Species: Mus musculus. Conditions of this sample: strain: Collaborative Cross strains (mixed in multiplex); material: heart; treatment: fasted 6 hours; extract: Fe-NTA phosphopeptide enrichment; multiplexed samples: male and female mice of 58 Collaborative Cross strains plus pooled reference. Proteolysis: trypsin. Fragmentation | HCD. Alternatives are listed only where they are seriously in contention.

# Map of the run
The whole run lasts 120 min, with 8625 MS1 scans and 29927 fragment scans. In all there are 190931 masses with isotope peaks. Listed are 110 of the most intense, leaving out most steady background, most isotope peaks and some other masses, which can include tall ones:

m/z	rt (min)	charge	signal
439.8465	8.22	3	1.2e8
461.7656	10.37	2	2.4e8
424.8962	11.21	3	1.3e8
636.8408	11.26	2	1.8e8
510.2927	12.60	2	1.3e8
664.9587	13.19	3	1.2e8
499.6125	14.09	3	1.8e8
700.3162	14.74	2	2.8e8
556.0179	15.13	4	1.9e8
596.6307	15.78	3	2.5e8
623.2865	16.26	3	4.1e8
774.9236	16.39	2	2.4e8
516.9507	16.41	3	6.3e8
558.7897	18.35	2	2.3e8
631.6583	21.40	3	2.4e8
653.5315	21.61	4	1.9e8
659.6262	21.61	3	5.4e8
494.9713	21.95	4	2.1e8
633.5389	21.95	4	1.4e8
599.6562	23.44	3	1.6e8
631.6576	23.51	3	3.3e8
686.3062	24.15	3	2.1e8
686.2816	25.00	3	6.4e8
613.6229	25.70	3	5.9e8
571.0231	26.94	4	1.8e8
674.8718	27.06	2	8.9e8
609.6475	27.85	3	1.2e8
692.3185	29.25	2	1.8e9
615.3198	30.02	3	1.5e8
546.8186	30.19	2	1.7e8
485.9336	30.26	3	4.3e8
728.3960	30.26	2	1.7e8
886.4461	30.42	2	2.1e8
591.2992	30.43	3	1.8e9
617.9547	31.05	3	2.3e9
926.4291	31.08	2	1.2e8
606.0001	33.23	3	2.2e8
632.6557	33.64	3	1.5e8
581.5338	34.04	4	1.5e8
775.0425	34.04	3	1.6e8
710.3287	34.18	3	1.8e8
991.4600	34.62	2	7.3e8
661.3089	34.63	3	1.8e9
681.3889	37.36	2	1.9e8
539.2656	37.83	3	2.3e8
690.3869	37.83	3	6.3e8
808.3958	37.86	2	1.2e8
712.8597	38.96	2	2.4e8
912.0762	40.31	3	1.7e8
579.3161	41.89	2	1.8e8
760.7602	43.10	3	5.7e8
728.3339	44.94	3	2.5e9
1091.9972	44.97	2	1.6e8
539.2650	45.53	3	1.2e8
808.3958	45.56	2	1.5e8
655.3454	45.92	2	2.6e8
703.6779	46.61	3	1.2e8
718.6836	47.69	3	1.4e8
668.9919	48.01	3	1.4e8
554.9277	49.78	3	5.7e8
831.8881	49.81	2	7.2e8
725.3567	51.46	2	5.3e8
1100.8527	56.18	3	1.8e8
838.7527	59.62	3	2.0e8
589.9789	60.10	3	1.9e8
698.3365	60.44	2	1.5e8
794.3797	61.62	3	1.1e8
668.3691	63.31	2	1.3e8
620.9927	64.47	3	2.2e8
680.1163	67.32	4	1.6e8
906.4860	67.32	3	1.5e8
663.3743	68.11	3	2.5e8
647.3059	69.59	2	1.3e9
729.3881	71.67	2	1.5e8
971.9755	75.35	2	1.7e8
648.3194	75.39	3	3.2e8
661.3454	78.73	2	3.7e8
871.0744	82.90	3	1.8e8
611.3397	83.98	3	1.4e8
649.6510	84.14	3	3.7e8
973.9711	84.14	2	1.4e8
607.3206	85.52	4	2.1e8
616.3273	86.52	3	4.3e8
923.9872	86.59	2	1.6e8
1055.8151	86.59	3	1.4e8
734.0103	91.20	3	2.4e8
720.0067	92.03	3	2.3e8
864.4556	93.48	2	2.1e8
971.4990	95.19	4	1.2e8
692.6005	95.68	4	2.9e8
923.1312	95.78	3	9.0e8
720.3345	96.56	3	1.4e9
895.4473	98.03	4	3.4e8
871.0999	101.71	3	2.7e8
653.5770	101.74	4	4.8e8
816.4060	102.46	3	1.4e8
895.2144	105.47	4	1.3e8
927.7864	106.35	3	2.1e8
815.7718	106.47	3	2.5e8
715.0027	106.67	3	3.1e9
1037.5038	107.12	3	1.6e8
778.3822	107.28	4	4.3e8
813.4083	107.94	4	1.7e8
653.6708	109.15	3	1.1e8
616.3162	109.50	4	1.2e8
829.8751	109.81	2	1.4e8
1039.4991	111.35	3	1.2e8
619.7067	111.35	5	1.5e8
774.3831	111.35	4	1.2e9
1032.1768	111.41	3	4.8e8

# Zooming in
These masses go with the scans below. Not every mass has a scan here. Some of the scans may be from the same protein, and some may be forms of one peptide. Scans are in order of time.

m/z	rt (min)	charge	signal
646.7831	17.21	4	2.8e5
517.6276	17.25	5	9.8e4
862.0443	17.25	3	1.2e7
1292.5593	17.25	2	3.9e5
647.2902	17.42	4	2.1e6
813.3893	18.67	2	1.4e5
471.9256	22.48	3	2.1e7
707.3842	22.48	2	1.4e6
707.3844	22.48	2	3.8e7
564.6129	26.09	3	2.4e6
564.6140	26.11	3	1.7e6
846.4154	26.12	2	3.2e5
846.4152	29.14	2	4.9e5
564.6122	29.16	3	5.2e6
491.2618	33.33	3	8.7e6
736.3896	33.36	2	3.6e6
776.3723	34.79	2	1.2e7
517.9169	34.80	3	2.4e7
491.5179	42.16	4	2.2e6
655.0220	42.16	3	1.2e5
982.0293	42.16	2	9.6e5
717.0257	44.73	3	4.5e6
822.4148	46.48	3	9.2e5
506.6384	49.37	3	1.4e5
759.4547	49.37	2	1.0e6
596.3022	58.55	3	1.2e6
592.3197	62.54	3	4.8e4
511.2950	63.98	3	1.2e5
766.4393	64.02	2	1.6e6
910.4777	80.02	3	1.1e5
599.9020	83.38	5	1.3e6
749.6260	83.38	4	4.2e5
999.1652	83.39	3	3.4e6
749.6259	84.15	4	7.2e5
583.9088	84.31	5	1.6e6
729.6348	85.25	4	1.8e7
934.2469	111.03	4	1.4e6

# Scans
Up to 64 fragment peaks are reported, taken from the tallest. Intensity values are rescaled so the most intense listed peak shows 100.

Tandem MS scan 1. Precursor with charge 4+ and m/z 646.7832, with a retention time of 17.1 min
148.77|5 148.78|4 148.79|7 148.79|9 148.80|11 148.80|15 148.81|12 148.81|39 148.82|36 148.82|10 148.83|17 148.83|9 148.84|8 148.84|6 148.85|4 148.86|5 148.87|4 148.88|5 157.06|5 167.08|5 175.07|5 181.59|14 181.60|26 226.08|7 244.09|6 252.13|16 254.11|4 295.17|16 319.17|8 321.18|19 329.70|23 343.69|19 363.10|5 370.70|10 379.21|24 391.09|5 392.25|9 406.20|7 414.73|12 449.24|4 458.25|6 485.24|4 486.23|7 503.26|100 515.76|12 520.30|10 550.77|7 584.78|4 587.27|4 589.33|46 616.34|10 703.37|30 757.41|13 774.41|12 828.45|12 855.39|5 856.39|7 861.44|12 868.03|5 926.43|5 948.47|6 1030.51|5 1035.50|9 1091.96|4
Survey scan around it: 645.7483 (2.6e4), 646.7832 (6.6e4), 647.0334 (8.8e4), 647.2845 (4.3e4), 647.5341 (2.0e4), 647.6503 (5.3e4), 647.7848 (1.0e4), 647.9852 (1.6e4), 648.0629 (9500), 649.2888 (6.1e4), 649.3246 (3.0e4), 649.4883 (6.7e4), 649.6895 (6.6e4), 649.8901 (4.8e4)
Candidates:
1. [+304.2071]-SQS[+79.9663]PAASDC[+57.0215]SSSSSSASLPSSGR	99%
Marked peaks: 319.17 y3 | 406.20 y4 | 503.26 y5 | 252.13 y5²⁺ | 616.34 y6 | 703.37 y7 | 774.41 y8 | 861.44 y9 | 948.47 y10 | 1035.50 y11 | 392.25 b1 | 520.30 b2 | 855.39 b5 | 926.43 b6 | 485.24 y5-H2O | 486.23 y5-NH3 | 589.33 b3-H3PO4 | 757.41 b5-H3PO4 | 828.45 b6-H3PO4 | 1030.51 b8-H3PO4 | 157.06 internal SS-H2O | 175.07 internal SS | 363.10 internal SDC[+57.0215]

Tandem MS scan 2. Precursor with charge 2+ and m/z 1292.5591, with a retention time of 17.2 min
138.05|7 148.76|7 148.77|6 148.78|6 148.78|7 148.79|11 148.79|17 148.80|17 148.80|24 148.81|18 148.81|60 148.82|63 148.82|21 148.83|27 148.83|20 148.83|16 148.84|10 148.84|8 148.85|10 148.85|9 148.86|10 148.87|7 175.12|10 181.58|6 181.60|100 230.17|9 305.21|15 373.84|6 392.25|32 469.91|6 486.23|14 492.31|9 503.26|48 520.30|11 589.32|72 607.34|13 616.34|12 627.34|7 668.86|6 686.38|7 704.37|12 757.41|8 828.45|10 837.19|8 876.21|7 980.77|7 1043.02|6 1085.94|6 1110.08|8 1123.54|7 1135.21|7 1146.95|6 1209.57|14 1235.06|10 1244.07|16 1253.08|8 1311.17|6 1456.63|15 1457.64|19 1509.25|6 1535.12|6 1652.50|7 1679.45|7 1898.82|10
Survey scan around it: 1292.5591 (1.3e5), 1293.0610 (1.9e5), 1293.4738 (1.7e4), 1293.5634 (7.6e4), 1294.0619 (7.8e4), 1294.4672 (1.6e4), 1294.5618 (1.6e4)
The same neutral mass as scan 1, in a different charge state and at about the same time. The peaks in common include that scan's b1, b2, y5 and y6.
Candidates:
1. [+304.2071]-SQS[+79.9663]PAASDC[+57.0215]SSSSSSASLPSSGR	85%
2. [+304.2071]-SQSPAAS[+79.9663]DC[+57.0215]SSSSSSASLPSSGR	15%
The site of the modification is ambiguous.
Marked peaks, taking the likeliest candidate: 175.12 y1 | 503.26 y5 | 616.34 y6 | 1209.57 y13 | 1456.63 y15 | 392.25 b1 | 520.30 b2 | 486.23 y5-NH3 | 589.32 b3-H3PO4 | 686.38 b4-H3PO4 | 757.41 b5-H3PO4 | 828.45 b6-H3PO4 | 492.31 a2 | 305.21 whole tag | 1457.64 y15 isotope

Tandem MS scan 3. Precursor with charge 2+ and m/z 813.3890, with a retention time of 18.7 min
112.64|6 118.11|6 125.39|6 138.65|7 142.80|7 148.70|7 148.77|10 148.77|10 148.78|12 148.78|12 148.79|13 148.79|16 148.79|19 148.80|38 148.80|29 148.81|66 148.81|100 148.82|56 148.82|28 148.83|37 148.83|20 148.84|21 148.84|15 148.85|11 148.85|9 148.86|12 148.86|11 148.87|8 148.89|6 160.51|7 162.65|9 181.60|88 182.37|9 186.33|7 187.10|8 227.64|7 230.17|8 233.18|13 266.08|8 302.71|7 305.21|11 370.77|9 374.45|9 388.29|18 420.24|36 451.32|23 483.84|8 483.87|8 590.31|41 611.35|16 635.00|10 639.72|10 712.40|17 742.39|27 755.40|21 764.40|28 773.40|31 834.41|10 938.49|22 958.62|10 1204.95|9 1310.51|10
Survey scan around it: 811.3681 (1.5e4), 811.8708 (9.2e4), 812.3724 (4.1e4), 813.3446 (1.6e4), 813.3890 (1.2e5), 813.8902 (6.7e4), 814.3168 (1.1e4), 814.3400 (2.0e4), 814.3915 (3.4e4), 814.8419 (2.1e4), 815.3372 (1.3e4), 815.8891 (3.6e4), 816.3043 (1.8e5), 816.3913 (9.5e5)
Candidates:
1. [+304.2071]-DTS[+79.9663]PETC[+57.0215]K[+304.2071]	95%
2. [+304.2071]-DT[+79.9663]SPETC[+57.0215]K[+304.2071]	5%
The site of the modification is ambiguous.
Marked peaks, taking the likeliest candidate: 451.32 y1 | 611.35 y2 | 712.40 y3 | 938.49 y5 | 420.24 b1 | 590.31 b3-H3PO4 | 764.40 p-H3PO4²⁺ | 305.21 whole tag

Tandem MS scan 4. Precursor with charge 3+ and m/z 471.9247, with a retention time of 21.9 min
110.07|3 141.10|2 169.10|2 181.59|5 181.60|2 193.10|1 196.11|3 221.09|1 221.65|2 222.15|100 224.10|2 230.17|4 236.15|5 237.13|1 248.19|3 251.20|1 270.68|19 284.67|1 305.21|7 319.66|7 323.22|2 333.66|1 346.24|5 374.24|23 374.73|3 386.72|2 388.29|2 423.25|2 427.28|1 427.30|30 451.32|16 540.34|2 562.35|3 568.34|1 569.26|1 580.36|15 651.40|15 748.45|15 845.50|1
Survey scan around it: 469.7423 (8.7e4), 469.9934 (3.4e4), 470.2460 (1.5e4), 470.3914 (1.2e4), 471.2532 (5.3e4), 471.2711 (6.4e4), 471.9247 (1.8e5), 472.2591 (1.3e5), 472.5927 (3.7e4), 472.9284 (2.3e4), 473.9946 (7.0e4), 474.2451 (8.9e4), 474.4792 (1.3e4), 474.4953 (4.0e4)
Candidates:
1. [+304.2071]-S[+79.9663]PPPAEK[+304.2071]	99%
Marked peaks: 451.32 y1 | 580.36 y2 | 651.40 y3 | 748.45 y4 | 374.73 y4²⁺ | 845.50 y5 | 423.25 y5²⁺ | 569.26 b2 | 562.35 y2-H2O | 568.34 b3-H3PO4 | 305.21 whole tag

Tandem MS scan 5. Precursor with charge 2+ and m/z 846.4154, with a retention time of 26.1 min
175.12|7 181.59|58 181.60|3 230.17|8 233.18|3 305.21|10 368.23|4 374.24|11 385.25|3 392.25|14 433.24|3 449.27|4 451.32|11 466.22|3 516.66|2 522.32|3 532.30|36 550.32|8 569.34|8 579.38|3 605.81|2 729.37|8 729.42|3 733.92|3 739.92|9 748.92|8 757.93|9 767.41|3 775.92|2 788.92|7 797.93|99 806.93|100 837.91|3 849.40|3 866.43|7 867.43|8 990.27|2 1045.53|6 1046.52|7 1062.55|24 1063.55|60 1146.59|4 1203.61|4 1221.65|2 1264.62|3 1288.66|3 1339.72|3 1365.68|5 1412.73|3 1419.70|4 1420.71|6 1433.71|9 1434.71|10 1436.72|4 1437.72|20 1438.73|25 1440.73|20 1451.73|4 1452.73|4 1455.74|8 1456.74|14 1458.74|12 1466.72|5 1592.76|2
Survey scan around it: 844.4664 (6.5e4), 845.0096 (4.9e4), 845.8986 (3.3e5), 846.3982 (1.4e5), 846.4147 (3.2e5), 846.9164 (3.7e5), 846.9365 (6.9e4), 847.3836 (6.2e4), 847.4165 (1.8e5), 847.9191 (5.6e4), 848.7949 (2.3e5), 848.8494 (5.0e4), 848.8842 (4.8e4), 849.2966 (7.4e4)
Candidates:
1. [+304.2071]-SGT[+79.9663]PVHC[+57.0215]PSPIR	99%
Marked peaks: 175.12 y1 | 385.25 y3 | 569.34 y5 | 729.37 y6 | 866.43 y7 | 1062.55 y9 | 392.25 b1 | 449.27 b2 | 368.23 y3-NH3 | 849.40 y7-NH3 | 1045.53 y9-NH3 | 532.30 b3-H3PO4 | 433.24 b6-H3PO4²⁺ | 305.21 whole tag | 1046.52 y9-NH3 isotope

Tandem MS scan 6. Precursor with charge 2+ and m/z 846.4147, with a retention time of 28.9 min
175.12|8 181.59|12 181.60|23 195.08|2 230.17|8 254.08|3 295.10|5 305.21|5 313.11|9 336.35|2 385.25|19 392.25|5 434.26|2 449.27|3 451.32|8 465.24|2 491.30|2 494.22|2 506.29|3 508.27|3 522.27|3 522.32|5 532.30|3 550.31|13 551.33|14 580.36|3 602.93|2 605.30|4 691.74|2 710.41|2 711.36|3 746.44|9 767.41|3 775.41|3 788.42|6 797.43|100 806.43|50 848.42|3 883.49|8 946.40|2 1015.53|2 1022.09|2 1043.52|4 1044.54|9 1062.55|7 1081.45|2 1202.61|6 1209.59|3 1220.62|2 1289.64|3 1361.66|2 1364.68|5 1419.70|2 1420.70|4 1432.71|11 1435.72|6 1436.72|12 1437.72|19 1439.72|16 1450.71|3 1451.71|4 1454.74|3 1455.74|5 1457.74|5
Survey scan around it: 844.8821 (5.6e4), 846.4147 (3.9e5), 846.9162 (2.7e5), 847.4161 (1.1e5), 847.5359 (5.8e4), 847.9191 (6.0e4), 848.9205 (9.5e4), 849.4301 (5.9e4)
The same precursor as scan 5, but 3 min later. A modification may sit on another residue here, which would move the fragments between the two sites. The peaks in common include that scan's b1, b2, y1 and y3.
Candidates:
1. [+304.2071]-SGTPVHC[+57.0215]PS[+79.9663]PIR	99%
Marked peaks: 175.12 y1 | 385.25 y3 | 946.40 y7 | 392.25 b1 | 449.27 b2 | 550.31 b3 | 746.44 b5 | 883.49 b6 | 1043.52 b7 | 522.27 b7²⁺ | 551.33 y5-H3PO4 | 711.36 y6-H3PO4 | 848.42 y7-H3PO4 | 1044.54 y9-H3PO4 | 1202.61 y11-H3PO4 | 532.30 b3-H2O | 1209.59 b9-H3PO4 | 605.30 b9-H3PO4²⁺ | 522.32 a3 | 1015.53 a7 | 797.43 p-H3PO4²⁺ | 494.22 internal PVHC[+57.0215] | 305.21 whole tag

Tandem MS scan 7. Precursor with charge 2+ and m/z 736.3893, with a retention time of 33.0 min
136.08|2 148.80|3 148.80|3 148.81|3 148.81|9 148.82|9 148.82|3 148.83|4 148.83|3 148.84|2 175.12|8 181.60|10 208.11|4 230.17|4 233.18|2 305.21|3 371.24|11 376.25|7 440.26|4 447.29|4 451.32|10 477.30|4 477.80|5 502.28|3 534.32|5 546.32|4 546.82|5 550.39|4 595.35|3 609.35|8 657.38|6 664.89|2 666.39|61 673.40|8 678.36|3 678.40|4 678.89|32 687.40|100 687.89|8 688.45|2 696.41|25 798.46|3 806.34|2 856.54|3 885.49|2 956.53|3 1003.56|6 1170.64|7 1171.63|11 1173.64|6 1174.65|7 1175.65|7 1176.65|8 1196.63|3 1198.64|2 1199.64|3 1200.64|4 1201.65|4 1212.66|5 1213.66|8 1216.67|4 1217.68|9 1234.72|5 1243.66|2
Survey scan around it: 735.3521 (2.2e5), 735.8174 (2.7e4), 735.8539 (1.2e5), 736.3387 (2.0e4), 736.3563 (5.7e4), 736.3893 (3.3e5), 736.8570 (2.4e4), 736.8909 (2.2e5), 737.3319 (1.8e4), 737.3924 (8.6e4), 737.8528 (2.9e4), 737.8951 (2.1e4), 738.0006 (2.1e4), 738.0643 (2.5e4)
Candidates:
1. [+304.2071]-AASPFRS[+79.9663]PVR	99%
Marked peaks: 175.12 y1 | 371.24 y3 | 376.25 b1 | 447.29 b2 | 534.32 b3 | 440.26 y4-H3PO4 | 1003.56 b7-H3PO4 | 502.28 b7-H3PO4²⁺ | 687.40 p-H3PO4²⁺ | 305.21 whole tag

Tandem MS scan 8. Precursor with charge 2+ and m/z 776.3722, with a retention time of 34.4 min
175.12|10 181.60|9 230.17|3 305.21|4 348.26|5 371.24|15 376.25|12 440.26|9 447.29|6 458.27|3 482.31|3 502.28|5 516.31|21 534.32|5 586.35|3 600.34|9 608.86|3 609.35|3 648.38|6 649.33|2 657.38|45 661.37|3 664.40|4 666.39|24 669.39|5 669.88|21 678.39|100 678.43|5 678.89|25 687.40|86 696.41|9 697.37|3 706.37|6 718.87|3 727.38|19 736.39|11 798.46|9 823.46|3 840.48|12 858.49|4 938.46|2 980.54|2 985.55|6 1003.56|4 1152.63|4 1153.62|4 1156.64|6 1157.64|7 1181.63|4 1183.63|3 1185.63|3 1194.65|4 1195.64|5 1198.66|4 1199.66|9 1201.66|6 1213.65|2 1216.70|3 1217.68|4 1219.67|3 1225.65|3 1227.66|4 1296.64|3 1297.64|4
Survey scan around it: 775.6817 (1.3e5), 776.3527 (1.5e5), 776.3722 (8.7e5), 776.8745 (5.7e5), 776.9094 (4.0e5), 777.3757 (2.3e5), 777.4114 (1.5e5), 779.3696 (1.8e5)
Relative to scan 7, the neutral mass is about 79.97 Da heavier. Recurring here: that scan's b1, b2, y1 and y3.
Candidates:
1. [+304.2071]-AAS[+79.9663]PFRS[+79.9663]PVR	99%
Marked peaks: 175.12 y1 | 371.24 y3 | 938.46 y7 | 376.25 b1 | 447.29 b2 | 440.26 y4-H3PO4 | 840.48 y7-H3PO4 | 516.31 b3-H3PO4 | 348.26 a1 | 727.38 p-H3PO4²⁺ | 305.21 whole tag

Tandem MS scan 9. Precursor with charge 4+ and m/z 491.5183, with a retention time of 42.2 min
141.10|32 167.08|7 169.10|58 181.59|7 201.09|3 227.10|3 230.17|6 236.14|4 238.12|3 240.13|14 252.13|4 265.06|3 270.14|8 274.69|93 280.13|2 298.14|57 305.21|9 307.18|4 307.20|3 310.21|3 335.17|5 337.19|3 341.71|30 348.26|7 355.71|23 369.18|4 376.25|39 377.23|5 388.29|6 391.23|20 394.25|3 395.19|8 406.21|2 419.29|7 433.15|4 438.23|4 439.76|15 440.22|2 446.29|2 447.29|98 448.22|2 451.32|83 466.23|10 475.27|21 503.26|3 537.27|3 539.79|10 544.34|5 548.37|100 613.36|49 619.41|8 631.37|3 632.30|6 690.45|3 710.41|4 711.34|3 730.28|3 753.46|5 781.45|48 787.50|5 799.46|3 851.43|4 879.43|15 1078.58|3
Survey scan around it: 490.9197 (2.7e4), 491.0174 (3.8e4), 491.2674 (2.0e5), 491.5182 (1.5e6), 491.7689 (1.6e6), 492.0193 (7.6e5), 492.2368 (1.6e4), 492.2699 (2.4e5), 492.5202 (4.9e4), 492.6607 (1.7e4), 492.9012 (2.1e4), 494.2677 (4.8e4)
Candidates:
1. [+304.2071]-AAPS[+79.9663]PAPAEPAAPK[+304.2071]	99%
Marked peaks: 451.32 y1 | 548.37 y2 | 274.69 y2²⁺ | 619.41 y3 | 310.21 y3²⁺ | 690.45 y4 | 787.50 y5 | 394.25 y5²⁺ | 376.25 b1 | 447.29 b2 | 544.34 b3 | 711.34 b4 | 879.43 b6 | 613.36 b4-H3PO4 | 710.41 b5-H3PO4 | 781.45 b6-H3PO4 | 1078.58 b9-H3PO4 | 348.26 a1 | 419.29 a2 | 851.43 a6 | 141.10 internal AP-CO | 169.10 internal AP | 201.09 internal AE | 227.10 internal EP | 240.13 internal APA | 265.06 internal PS[+79.9663] | 280.13 internal PAE-H2O | 298.14 internal PAE | 337.19 internal PAPA | 369.18 internal APAE | 395.19 internal PAEP | 433.15 internal APS[+79.9663]P | 466.23 internal PAPAE | 537.27 internal PAEPAA | 305.21 whole tag

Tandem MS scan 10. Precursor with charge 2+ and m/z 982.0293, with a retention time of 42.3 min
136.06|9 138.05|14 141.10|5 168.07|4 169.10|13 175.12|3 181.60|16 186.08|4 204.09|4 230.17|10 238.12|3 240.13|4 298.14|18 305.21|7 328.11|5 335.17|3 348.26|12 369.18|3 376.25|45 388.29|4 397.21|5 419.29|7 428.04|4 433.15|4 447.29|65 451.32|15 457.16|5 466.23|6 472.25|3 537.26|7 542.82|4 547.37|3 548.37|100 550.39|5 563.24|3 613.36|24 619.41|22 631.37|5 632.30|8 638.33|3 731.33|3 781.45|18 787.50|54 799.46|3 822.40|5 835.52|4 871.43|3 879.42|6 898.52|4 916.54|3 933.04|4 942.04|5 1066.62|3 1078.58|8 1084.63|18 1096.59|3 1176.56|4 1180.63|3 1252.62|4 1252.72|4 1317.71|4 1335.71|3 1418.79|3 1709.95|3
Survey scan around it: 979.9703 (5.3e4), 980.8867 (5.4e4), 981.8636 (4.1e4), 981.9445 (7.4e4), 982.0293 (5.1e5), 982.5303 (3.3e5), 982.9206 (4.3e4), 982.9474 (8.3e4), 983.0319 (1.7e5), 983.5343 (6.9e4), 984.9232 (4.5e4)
The same neutral mass as scan 9, at another charge and at about the same time. Shared peaks include scan 9's b1, b2, b6, y1, y2, y3 and y5.
Candidates:
1. [+304.2071]-AAPS[+79.9663]PAPAEPAAPK[+304.2071]	99%
Marked peaks: 451.32 y1 | 548.37 y2 | 619.41 y3 | 787.50 y5 | 916.54 y6 | 1084.63 y8 | 542.82 y8²⁺ | 1252.72 y10 | 376.25 b1 | 447.29 b2 | 879.42 b6 | 1176.56 b9 | 898.52 y6-H2O | 1066.62 y8-H2O | 1418.79 y12-H3PO4 | 613.36 b4-H3PO4 | 781.45 b6-H3PO4 | 1078.58 b9-H3PO4 | 1317.71 b12-H3PO4 | 348.26 a1 | 419.29 a2 | 933.04 p-H3PO4²⁺ | 141.10 internal AP-CO | 169.10 internal AP | 240.13 internal APA | 298.14 internal PAE | 369.18 internal APAE | 433.15 internal APS[+79.9663]P | 466.23 internal PAPAE | 537.26 internal PAEPAA | 305.21 whole tag

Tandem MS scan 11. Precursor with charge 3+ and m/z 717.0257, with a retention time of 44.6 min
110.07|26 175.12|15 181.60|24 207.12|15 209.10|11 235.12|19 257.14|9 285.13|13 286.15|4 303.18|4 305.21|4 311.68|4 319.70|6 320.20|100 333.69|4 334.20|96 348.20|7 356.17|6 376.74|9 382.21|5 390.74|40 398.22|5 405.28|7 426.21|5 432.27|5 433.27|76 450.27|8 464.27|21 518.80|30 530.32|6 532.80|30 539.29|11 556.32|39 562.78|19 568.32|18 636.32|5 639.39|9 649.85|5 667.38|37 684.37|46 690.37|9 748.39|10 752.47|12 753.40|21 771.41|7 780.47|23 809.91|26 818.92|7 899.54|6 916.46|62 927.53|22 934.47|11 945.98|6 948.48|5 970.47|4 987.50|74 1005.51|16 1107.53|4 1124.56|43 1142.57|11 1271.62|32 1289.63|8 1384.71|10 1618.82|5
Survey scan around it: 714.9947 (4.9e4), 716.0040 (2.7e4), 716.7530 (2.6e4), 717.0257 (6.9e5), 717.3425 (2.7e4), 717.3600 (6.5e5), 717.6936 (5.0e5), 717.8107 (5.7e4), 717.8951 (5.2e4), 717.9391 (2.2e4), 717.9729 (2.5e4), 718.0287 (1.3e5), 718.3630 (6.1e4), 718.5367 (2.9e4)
Candidates:
1. [+304.2071]-QPHLFHAYS[+79.9663]QPGVQR	99%
Marked peaks: 175.12 y1 | 303.18 y2 | 556.32 y5 | 433.27 b1 | 530.32 b2 | 667.38 b3 | 334.20 b3²⁺ | 780.47 b4 | 390.74 b4²⁺ | 927.53 b5 | 464.27 b5²⁺ | 532.80 b6²⁺ | 568.32 b7²⁺ | 649.85 b8²⁺ | 286.15 y2-NH3 | 539.29 y5-NH3 | 753.40 y7-H3PO4 | 916.46 y8-H3PO4 | 987.50 y9-H3PO4 | 1124.56 y10-H3PO4 | 562.78 y10-H3PO4²⁺ | 1271.62 y11-H3PO4 | 636.32 y11-H3PO4²⁺ | 1384.71 y12-H3PO4 | 1618.82 y14-H3PO4 | 809.91 y14-H3PO4²⁺ | 748.39 b10-H3PO4²⁺ | 405.28 a1 | 639.39 a3 | 752.47 a4 | 899.54 a5 | 207.12 internal PH-CO | 209.10 internal HA | 235.12 internal PH | 257.14 internal FH-CO | 285.13 internal FH | 348.20 internal PHL | 356.17 internal FHA | 382.21 internal QPGV | 398.22 internal HLF | 110.07 Imm-H | 305.21 whole tag

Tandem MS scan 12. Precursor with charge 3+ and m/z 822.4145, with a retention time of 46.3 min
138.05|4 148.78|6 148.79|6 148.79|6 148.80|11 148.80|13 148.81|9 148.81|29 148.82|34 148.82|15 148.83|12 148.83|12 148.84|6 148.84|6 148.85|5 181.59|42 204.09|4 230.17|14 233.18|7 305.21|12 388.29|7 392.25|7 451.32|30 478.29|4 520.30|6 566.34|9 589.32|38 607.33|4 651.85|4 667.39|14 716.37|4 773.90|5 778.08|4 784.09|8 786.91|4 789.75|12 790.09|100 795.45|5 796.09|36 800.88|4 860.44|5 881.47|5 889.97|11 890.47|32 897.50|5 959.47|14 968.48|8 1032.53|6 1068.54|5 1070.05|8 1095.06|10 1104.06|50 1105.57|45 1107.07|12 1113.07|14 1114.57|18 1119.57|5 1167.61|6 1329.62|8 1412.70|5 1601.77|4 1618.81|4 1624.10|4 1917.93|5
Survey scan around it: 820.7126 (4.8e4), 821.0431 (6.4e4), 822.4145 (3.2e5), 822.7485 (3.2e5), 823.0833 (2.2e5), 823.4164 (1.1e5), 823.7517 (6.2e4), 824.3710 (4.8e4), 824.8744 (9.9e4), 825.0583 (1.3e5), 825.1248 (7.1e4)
Candidates:
1. [+304.2071]-SQS[+79.9663]PLRGGMTEAAQTDK[+304.2071]	99%
Marked peaks: 451.32 y1 | 566.34 y2 | 667.39 y3 | 795.45 y4 | 1167.61 y8 | 1412.70 y11 | 889.97 y14²⁺ | 392.25 b1 | 520.30 b2 | 589.32 b3-H3PO4 | 478.29 b6-H3PO4²⁺ | 786.91 b13-H3PO4²⁺ | 789.75 p-H3PO4³⁺ | 305.21 whole tag

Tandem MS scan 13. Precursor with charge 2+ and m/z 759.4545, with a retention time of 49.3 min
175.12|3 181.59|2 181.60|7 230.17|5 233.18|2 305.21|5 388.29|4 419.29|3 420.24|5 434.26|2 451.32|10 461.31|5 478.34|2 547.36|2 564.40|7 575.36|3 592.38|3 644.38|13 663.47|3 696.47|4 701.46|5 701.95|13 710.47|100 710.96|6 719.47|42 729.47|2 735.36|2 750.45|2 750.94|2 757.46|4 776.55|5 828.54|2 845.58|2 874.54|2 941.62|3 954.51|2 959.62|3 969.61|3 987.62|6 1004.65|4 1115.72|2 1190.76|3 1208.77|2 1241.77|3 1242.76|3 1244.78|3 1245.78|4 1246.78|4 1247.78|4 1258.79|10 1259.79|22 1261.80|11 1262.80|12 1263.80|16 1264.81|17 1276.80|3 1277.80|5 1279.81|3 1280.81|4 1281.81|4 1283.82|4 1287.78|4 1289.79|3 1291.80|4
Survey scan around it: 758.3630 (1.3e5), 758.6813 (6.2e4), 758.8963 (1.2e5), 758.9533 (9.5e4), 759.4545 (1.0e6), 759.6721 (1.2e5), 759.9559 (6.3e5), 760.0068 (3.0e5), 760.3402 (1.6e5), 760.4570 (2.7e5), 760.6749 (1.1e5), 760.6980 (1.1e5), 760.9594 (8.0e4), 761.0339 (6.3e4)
Candidates:
1. [+304.2071]-RNS[+79.9663]LVLK[+304.2071]	99%
Marked peaks: 451.32 y1 | 564.40 y2 | 663.47 y3 | 776.55 y4 | 461.31 b1 | 575.36 b2 | 954.51 b5 | 845.58 y5-H3PO4 | 959.62 y6-H3PO4 | 644.38 b3-H3PO4 | 757.46 b4-H3PO4 | 969.61 b6-H3PO4 | 547.36 a2 | 710.47 p-H3PO4²⁺ | 750.45 p-H2O²⁺ | 750.94 p-NH3²⁺ | 305.21 whole tag

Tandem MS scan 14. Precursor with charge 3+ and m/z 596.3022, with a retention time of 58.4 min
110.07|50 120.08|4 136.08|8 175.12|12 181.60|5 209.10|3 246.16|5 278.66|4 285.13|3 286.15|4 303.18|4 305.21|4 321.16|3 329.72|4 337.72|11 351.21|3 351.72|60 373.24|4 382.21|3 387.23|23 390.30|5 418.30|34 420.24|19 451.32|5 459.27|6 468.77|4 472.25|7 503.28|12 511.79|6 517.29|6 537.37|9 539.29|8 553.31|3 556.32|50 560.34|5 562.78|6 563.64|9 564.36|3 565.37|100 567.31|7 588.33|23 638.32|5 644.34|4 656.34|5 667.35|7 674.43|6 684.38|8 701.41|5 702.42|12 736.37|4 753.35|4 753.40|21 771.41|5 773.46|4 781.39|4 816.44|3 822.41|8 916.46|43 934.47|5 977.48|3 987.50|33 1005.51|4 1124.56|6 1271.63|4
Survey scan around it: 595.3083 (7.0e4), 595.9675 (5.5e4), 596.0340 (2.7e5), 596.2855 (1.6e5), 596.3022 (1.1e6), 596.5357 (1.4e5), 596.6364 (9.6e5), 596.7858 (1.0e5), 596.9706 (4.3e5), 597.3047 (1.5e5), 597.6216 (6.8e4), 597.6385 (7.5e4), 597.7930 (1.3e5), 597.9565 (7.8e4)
Relative to scan 11, the neutral mass is about 362.17 Da lighter. The peaks in common include that scan's y1, y2 and y5. Shifted by that mass, divided by the ion's charge: scan 11's b4 to 418.30 (b1 here), b5 to 565.37 (b2 here), b6²⁺ to 351.72 (b3²⁺ here), b7²⁺ to 387.23 (b4²⁺ here), b8²⁺ to 468.77 (b5²⁺ here).
Candidates:
1. [+304.2071]-LFHAYS[+79.9663]QPGVQR	99%
Marked peaks: 175.12 y1 | 303.18 y2 | 459.27 y4 | 556.32 y5 | 278.66 y5²⁺ | 684.38 y6 | 418.30 b1 | 565.37 b2 | 702.42 b3 | 351.72 b3²⁺ | 773.46 b4 | 387.23 b4²⁺ | 468.77 b5²⁺ | 286.15 y2-NH3 | 539.29 y5-NH3 | 667.35 y6-NH3 | 753.40 y7-H3PO4 | 916.46 y8-H3PO4 | 987.50 y9-H3PO4 | 1124.56 y10-H3PO4 | 562.78 y10-H3PO4²⁺ | 1271.63 y11-H3PO4 | 503.28 b6-H3PO4²⁺ | 567.31 b7-H3PO4²⁺ | 644.34 b9-H3PO4²⁺ | 390.30 a1 | 537.37 a2 | 674.43 a3 | 563.64 p-H3PO4³⁺ | 209.10 internal HA | 285.13 internal FH | 382.21 internal QPGV | 110.07 Imm-H | 120.08 Imm-F | 136.08 Imm-Y | 305.21 whole tag

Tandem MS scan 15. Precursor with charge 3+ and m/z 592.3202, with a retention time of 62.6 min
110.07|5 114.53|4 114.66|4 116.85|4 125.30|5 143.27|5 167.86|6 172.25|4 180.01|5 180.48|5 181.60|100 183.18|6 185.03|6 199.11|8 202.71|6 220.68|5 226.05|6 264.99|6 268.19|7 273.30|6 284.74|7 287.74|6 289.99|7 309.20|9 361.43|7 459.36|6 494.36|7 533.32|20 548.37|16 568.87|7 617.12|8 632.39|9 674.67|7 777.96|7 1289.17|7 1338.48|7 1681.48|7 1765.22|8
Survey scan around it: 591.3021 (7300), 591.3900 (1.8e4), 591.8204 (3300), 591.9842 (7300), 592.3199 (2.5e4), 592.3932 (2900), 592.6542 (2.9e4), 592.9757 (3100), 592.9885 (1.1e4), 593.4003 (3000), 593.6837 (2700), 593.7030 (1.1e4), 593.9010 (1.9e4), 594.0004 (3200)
Candidates:
1. [+304.2071]-LDVTTPES[+79.9663]PK[+304.2071]	80%
2. [+304.2071]-LDVTT[+79.9663]PESPK[+304.2071]	5%
The site of the modification is ambiguous.
Marked peaks, taking the likeliest candidate: 548.37 y2 | 533.32 b2 | 632.39 b3 | 309.20 y3-H3PO4²⁺

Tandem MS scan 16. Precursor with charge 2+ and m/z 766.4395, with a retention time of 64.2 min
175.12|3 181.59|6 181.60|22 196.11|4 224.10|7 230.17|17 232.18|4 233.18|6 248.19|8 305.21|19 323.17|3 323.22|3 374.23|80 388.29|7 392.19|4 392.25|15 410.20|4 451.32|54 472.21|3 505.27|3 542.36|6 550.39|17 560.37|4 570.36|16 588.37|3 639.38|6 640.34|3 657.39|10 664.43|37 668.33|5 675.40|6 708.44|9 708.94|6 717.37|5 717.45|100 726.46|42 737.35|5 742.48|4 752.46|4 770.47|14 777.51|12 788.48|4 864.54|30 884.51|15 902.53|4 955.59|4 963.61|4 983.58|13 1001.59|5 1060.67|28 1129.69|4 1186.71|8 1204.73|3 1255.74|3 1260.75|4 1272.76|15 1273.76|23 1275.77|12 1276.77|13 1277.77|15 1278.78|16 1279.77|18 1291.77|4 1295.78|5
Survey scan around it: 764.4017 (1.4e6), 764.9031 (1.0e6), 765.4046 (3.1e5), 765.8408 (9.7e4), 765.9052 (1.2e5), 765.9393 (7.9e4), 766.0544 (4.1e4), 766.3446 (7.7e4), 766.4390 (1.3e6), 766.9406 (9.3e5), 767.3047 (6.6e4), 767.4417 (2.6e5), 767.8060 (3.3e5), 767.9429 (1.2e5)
Candidates:
1. [+304.2071]-S[+79.9663]PVSINVK[+304.2071]	99%
Marked peaks: 451.32 y1 | 550.39 y2 | 664.43 y3 | 777.51 y4 | 864.54 y5 | 963.61 y6 | 1060.67 y7 | 472.21 b1 | 668.33 b3 | 570.36 b3-H3PO4 | 657.39 b4-H3PO4 | 737.35 b4-H2O | 770.47 b5-H3PO4 | 884.51 b6-H3PO4 | 983.58 b7-H3PO4 | 640.34 a3 | 717.45 p-H3PO4²⁺ | 305.21 whole tag

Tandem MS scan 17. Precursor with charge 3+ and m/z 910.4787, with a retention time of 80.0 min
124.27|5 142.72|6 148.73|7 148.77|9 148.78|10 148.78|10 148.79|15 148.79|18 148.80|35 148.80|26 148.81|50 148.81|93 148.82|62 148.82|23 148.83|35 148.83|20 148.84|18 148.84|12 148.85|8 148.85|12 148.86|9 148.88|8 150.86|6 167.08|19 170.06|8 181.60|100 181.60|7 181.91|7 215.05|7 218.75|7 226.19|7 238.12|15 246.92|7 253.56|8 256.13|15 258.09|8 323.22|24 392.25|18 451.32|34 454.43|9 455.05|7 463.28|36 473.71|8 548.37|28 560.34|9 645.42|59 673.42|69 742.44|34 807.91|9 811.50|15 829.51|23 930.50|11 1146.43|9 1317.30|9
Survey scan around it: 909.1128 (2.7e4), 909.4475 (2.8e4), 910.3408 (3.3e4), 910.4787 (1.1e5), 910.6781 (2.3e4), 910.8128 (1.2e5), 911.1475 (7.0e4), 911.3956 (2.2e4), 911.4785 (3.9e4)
Candidates:
1. [+304.2071]-SAPIPC[+57.0215]PS[+79.9663]PSPAPSAVPSPPK[+304.2071]	50%
2. [+304.2071]-SAPIPC[+57.0215]PSPS[+79.9663]PAPSAVPSPPK[+304.2071]	25%
3. [+304.2071]-SAPIPC[+57.0215]PSPSPAPS[+79.9663]AVPSPPK[+304.2071]	10%
The site of the modification is ambiguous.
Marked peaks, taking the likeliest candidate: 451.32 y1 | 548.37 y2 | 645.42 y3 | 323.22 y3²⁺ | 829.51 y5 | 392.25 b1 | 463.28 b2 | 560.34 b3 | 673.42 b4 | 930.50 b6 | 811.50 y5-H2O | 238.12 internal SPA-H2O | 256.13 internal SPA

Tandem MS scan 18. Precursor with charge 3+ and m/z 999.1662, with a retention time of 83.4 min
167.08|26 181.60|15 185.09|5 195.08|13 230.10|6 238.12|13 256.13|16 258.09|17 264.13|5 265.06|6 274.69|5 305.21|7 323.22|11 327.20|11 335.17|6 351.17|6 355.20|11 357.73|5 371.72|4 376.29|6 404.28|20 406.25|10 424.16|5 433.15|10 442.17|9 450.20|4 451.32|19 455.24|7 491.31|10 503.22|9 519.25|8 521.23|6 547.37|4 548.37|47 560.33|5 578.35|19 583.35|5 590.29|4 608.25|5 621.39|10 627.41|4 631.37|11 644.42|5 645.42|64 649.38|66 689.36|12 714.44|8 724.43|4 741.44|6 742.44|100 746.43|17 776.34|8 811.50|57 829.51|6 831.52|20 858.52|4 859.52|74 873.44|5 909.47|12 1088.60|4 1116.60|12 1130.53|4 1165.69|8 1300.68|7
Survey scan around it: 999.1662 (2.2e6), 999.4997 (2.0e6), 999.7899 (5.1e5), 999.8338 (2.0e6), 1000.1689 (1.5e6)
Candidates:
1. [+304.2071]-VSSAPIPC[+57.0215]PSPS[+79.9663]PAPSAVPS[+79.9663]PPK[+304.2071]	90%
2. [+304.2071]-VSSAPIPC[+57.0215]PS[+79.9663]PSPAPSAVPS[+79.9663]PPK[+304.2071]	10%
The site of the modification is ambiguous.
Marked peaks, taking the likeliest candidate: 451.32 y1 | 548.37 y2 | 274.69 y2²⁺ | 645.42 y3 | 323.22 y3²⁺ | 909.47 y5 | 455.24 y5²⁺ | 404.28 b1 | 491.31 b2 | 578.35 b3 | 649.38 b4 | 746.43 b5 | 859.52 b6 | 1116.60 b8 | 1300.68 b10 | 627.41 y3-H2O | 714.44 y4-H3PO4 | 357.73 y4-H3PO4²⁺ | 811.50 y5-H3PO4 | 406.25 y5-H3PO4²⁺ | 1165.69 y9-H3PO4 | 583.35 y9-H3PO4²⁺ | 560.33 b3-H2O | 631.37 b4-H2O | 376.29 a1 | 621.39 a4 | 831.52 a6 | 1088.60 a8 | 167.08 internal PS-H2O | 185.09 internal PS | 230.10 internal PC[+57.0215]-CO | 238.12 internal SAP-H2O | 256.13 internal SAP | 258.09 internal PC[+57.0215] | 265.06 internal PS[+79.9663] | 355.20 internal PSAV | 433.15 internal PS[+79.9663]PA | 442.17 internal PC[+57.0215]PS | 305.21 whole tag

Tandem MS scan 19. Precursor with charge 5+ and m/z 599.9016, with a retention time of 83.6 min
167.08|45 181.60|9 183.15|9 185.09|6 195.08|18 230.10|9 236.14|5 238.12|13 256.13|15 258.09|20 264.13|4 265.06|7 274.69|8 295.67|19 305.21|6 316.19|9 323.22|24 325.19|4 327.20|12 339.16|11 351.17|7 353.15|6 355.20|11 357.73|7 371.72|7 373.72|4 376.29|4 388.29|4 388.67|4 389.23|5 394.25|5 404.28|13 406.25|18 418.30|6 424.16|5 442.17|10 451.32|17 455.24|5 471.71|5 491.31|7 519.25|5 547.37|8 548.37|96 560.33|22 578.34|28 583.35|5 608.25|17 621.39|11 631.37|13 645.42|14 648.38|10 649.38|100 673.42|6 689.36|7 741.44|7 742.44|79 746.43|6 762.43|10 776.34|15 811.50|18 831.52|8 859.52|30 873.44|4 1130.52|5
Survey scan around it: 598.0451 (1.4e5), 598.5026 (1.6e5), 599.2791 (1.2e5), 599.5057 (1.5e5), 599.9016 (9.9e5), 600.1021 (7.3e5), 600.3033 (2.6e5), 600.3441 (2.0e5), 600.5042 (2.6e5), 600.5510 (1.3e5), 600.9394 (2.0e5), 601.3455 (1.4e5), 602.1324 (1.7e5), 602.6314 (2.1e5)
The same neutral mass as scan 18, in a different charge state and at about the same time. A modification may sit on another residue here, which would move the fragments between the two sites. The peaks in common include that scan's b5, b6, y1, y2, y2²⁺, y3, y3²⁺ and y5²⁺.
Candidates:
1. [+304.2071]-VSSAPIPC[+57.0215]PS[+79.9663]PSPAPSAVPS[+79.9663]PPK[+304.2071]	50%
2. [+304.2071]-VSSAPIPC[+57.0215]PSPS[+79.9663]PAPSAVPS[+79.9663]PPK[+304.2071]	45%
The site of the modification is ambiguous.
Marked peaks, taking the likeliest candidate: 451.32 y1 | 548.37 y2 | 274.69 y2²⁺ | 645.42 y3 | 323.22 y3²⁺ | 455.24 y5²⁺ | 404.28 b1 | 491.31 b2 | 578.34 b3 | 649.38 b4 | 746.43 b5 | 859.52 b6 | 357.73 y4-H3PO4²⁺ | 811.50 y5-H3PO4 | 406.25 y5-H3PO4²⁺ | 583.35 y9-H3PO4²⁺ | 560.33 b3-H2O | 631.37 b4-H2O | 376.29 a1 | 621.39 a4 | 831.52 a6 | 167.08 internal PS-H2O | 185.09 internal PS | 230.10 internal PC[+57.0215]-CO | 238.12 internal SAP-H2O | 256.13 internal SAP | 258.09 internal PC[+57.0215] | 265.06 internal PS[+79.9663] | 355.20 internal PSAV | 305.21 whole tag

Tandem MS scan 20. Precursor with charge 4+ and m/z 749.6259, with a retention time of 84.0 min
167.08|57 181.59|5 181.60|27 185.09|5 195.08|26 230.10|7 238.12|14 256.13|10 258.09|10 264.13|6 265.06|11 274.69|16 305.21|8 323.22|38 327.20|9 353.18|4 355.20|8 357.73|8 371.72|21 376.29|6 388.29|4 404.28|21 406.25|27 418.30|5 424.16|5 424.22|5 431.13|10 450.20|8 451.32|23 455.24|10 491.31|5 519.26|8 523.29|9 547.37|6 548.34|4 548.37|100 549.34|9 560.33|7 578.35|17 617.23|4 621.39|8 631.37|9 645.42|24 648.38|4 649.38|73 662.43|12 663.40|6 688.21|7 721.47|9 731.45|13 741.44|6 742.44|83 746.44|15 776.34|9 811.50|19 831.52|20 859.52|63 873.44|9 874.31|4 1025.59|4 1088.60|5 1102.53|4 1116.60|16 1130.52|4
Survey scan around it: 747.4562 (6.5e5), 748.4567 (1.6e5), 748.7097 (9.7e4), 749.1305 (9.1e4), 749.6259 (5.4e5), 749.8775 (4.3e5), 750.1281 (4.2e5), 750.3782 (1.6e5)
Candidates:
1. [+304.2071]-VSSAPIPC[+57.0215]PSPS[+79.9663]PAPSAVPS[+79.9663]PPK[+304.2071]	40%
2. [+304.2071]-VSSAPIPC[+57.0215]PS[+79.9663]PSPAPSAVPS[+79.9663]PPK[+304.2071]	35%
3. [+304.2071]-VSSAPIPC[+57.0215]PSPSPAPS[+79.9663]AVPS[+79.9663]PPK[+304.2071]	20%
The site of the modification is ambiguous.
Marked peaks, taking the likeliest candidate: 451.32 y1 | 548.37 y2 | 274.69 y2²⁺ | 645.42 y3 | 323.22 y3²⁺ | 455.24 y5²⁺ | 404.28 b1 | 491.31 b2 | 578.35 b3 | 649.38 b4 | 746.44 b5 | 859.52 b6 | 1116.60 b8 | 357.73 y4-H3PO4²⁺ | 811.50 y5-H3PO4 | 406.25 y5-H3PO4²⁺ | 560.33 b3-H2O | 631.37 b4-H2O | 376.29 a1 | 621.39 a4 | 831.52 a6 | 1088.60 a8 | 167.08 internal PS-H2O | 185.09 internal PS | 230.10 internal PC[+57.0215]-CO | 238.12 internal SAP-H2O | 256.13 internal SAP | 258.09 internal PC[+57.0215] | 265.06 internal PS[+79.9663] | 353.18 internal PAPS | 355.20 internal PSAV | 424.22 internal PAPSA | 523.29 internal PAPSAV | 617.23 internal PSPS[+79.9663]PA | 305.21 whole tag

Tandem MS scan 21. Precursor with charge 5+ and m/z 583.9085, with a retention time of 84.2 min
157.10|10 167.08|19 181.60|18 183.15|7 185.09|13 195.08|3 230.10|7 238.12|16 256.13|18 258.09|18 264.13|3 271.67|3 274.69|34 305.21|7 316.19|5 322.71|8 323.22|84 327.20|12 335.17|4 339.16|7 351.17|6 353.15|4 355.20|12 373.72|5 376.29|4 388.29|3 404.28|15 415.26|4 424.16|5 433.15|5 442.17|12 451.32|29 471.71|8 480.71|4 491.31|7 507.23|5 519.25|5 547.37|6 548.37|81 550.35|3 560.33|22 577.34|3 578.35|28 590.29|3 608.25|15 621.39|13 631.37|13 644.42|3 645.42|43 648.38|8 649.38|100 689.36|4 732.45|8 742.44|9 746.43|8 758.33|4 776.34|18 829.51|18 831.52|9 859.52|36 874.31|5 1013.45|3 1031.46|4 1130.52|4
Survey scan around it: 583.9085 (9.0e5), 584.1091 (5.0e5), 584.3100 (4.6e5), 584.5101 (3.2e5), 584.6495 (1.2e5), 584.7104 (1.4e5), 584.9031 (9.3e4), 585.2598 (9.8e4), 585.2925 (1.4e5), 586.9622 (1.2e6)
Candidates:
1. [+304.2071]-VSSAPIPC[+57.0215]PS[+79.9663]PSPAPSAVPSPPK[+304.2071]	45%
2. [+304.2071]-VSSAPIPC[+57.0215]PSPS[+79.9663]PAPSAVPSPPK[+304.2071]	40%
3. [+304.2071]-VSSAPIPC[+57.0215]PSPSPAPS[+79.9663]AVPSPPK[+304.2071]	10%
The site of the modification is ambiguous.
Marked peaks, taking the likeliest candidate: 451.32 y1 | 548.37 y2 | 274.69 y2²⁺ | 645.42 y3 | 323.22 y3²⁺ | 732.45 y4 | 829.51 y5 | 415.26 y5²⁺ | 404.28 b1 | 491.31 b2 | 578.35 b3 | 649.38 b4 | 746.43 b5 | 859.52 b6 | 560.33 b3-H2O | 631.37 b4-H2O | 376.29 a1 | 550.35 a3 | 621.39 a4 | 831.52 a6 | 157.10 internal PS-CO | 167.08 internal PS-H2O | 185.09 internal PS | 230.10 internal PC[+57.0215]-CO | 238.12 internal SAP-H2O | 256.13 internal SAP | 258.09 internal PC[+57.0215] | 355.20 internal PSAV | 305.21 whole tag

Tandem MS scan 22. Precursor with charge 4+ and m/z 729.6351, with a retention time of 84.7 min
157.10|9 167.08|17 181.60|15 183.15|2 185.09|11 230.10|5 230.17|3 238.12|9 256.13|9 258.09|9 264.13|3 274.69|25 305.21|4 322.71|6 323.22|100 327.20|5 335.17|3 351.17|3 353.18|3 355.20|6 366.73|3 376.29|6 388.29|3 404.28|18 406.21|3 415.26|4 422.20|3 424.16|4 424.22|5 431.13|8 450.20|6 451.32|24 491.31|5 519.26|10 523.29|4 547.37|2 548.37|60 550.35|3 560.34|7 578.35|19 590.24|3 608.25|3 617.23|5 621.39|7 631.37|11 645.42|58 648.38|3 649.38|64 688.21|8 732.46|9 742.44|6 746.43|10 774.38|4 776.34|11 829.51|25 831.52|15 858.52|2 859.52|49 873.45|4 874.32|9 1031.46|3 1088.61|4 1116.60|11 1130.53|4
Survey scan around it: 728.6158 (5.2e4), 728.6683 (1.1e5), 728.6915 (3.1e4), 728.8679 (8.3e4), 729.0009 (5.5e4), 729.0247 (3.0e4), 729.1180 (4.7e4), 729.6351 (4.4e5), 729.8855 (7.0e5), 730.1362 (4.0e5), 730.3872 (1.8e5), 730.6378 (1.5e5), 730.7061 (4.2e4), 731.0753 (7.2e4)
Candidates:
1. [+304.2071]-VSSAPIPC[+57.0215]PS[+79.9663]PSPAPSAVPSPPK[+304.2071]	45%
2. [+304.2071]-VSSAPIPC[+57.0215]PSPS[+79.9663]PAPSAVPSPPK[+304.2071]	40%
3. [+304.2071]-VSSAPIPC[+57.0215]PSPSPAPS[+79.9663]AVPSPPK[+304.2071]	15%
The site of the modification is ambiguous.
Marked peaks, taking the likeliest candidate: 451.32 y1 | 548.37 y2 | 274.69 y2²⁺ | 645.42 y3 | 323.22 y3²⁺ | 732.46 y4 | 366.73 y4²⁺ | 829.51 y5 | 415.26 y5²⁺ | 404.28 b1 | 491.31 b2 | 578.35 b3 | 649.38 b4 | 746.43 b5 | 859.52 b6 | 1116.60 b8 | 560.34 b3-H2O | 631.37 b4-H2O | 376.29 a1 | 550.35 a3 | 621.39 a4 | 831.52 a6 | 1088.61 a8 | 157.10 internal PS-CO | 167.08 internal PS-H2O | 185.09 internal PS | 230.10 internal PC[+57.0215]-CO | 238.12 internal SAP-H2O | 256.13 internal SAP | 258.09 internal PC[+57.0215] | 353.18 internal PSPA | 355.20 internal PSAV | 424.22 internal PAPSA | 523.29 internal PAPSAV | 617.23 internal PS[+79.9663]PSPA | 305.21 whole tag

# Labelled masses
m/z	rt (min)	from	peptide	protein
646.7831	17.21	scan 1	[+304.2071]-SQS[+79.9663]PAASDC[+57.0215]SSSSSSASLPSSGR	Bag3
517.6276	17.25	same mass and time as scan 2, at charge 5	[+304.2071]-SQS[+79.9663]PAASDC[+57.0215]SSSSSSASLPSSGR (site uncertain)	Bag3
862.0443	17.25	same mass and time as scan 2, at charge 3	[+304.2071]-SQS[+79.9663]PAASDC[+57.0215]SSSSSSASLPSSGR (site uncertain)	Bag3
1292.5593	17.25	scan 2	[+304.2071]-SQS[+79.9663]PAASDC[+57.0215]SSSSSSASLPSSGR (site uncertain)	Bag3
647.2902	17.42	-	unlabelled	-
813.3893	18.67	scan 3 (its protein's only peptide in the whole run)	[+304.2071]-DTS[+79.9663]PETC[+57.0215]K[+304.2071] (site uncertain)	Dhx57 (rests on one peptide)
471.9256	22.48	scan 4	[+304.2071]-S[+79.9663]PPPAEK[+304.2071]	Bag3 (or a close relative)
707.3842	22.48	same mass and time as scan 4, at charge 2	[+304.2071]-S[+79.9663]PPPAEK[+304.2071]	Bag3 (or a close relative)
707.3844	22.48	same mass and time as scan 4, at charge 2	[+304.2071]-S[+79.9663]PPPAEK[+304.2071]	Bag3 (or a close relative)
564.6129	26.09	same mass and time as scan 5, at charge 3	[+304.2071]-SGT[+79.9663]PVHC[+57.0215]PSPIR	Bag3
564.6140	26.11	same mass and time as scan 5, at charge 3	[+304.2071]-SGT[+79.9663]PVHC[+57.0215]PSPIR	Bag3
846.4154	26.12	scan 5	[+304.2071]-SGT[+79.9663]PVHC[+57.0215]PSPIR	Bag3
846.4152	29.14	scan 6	[+304.2071]-SGTPVHC[+57.0215]PS[+79.9663]PIR	Bag3
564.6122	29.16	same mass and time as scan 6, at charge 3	[+304.2071]-SGTPVHC[+57.0215]PS[+79.9663]PIR	Bag3
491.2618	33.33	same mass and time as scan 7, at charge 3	[+304.2071]-AASPFRS[+79.9663]PVR	Bag3
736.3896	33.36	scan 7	[+304.2071]-AASPFRS[+79.9663]PVR	Bag3
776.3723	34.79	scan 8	[+304.2071]-AAS[+79.9663]PFRS[+79.9663]PVR	Bag3
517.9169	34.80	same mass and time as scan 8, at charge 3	[+304.2071]-AAS[+79.9663]PFRS[+79.9663]PVR	Bag3
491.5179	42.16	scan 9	[+304.2071]-AAPS[+79.9663]PAPAEPAAPK[+304.2071]	Bag3
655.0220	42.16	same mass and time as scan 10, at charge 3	[+304.2071]-AAPS[+79.9663]PAPAEPAAPK[+304.2071]	Bag3
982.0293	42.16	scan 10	[+304.2071]-AAPS[+79.9663]PAPAEPAAPK[+304.2071]	Bag3
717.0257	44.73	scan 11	[+304.2071]-QPHLFHAYS[+79.9663]QPGVQR	Bag3
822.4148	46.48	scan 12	[+304.2071]-SQS[+79.9663]PLRGGMTEAAQTDK[+304.2071]	Bag3
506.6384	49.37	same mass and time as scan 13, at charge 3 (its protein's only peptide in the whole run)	[+304.2071]-RNS[+79.9663]LVLK[+304.2071]	Mtmr10 (rests on one peptide)
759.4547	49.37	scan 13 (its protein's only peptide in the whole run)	[+304.2071]-RNS[+79.9663]LVLK[+304.2071]	Mtmr10 (rests on one peptide)
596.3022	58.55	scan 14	[+304.2071]-LFHAYS[+79.9663]QPGVQR	Bag3
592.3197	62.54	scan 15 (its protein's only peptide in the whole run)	[+304.2071]-LDVTTPES[+79.9663]PK[+304.2071] (site uncertain)	Spire1 (rests on one peptide)
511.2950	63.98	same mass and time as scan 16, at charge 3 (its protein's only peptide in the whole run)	[+304.2071]-S[+79.9663]PVSINVK[+304.2071]	Ccnl1 (rests on one peptide)
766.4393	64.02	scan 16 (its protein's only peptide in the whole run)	[+304.2071]-S[+79.9663]PVSINVK[+304.2071]	Ccnl1 (rests on one peptide)
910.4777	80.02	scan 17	[+304.2071]-SAPIPC[+57.0215]PS[+79.9663]PSPAPSAVPSPPK[+304.2071] (site uncertain)	Bag3
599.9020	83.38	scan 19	[+304.2071]-VSSAPIPC[+57.0215]PS[+79.9663]PSPAPSAVPS[+79.9663]PPK[+304.2071] (site uncertain)	Bag3
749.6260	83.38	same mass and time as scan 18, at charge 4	[+304.2071]-VSSAPIPC[+57.0215]PSPS[+79.9663]PAPSAVPS[+79.9663]PPK[+304.2071] (site uncertain)	Bag3
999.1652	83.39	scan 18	[+304.2071]-VSSAPIPC[+57.0215]PSPS[+79.9663]PAPSAVPS[+79.9663]PPK[+304.2071] (site uncertain)	Bag3
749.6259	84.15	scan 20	[+304.2071]-VSSAPIPC[+57.0215]PSPS[+79.9663]PAPSAVPS[+79.9663]PPK[+304.2071] (site uncertain)	Bag3
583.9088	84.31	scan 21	[+304.2071]-VSSAPIPC[+57.0215]PS[+79.9663]PSPAPSAVPSPPK[+304.2071] (site uncertain)	Bag3
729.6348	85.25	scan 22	[+304.2071]-VSSAPIPC[+57.0215]PS[+79.9663]PSPAPSAVPSPPK[+304.2071] (site uncertain)	Bag3
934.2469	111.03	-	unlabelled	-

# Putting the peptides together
- Scans 1, 2, 4, 5, 6, 7, 8, 9, 10, 11, 12, 14, 17, 18, 19, 20, 21 and 22: 10 peptides of BAG family molecular chaperone regulator 3 (Bag3, Q9JLV1). These scans cover residues 109-123, 136-152, 177-199, 268-277, 289-300, 360-366, 371-393 and 401-414 of its 577 residues. 1 of the peptides could also come from a close relative.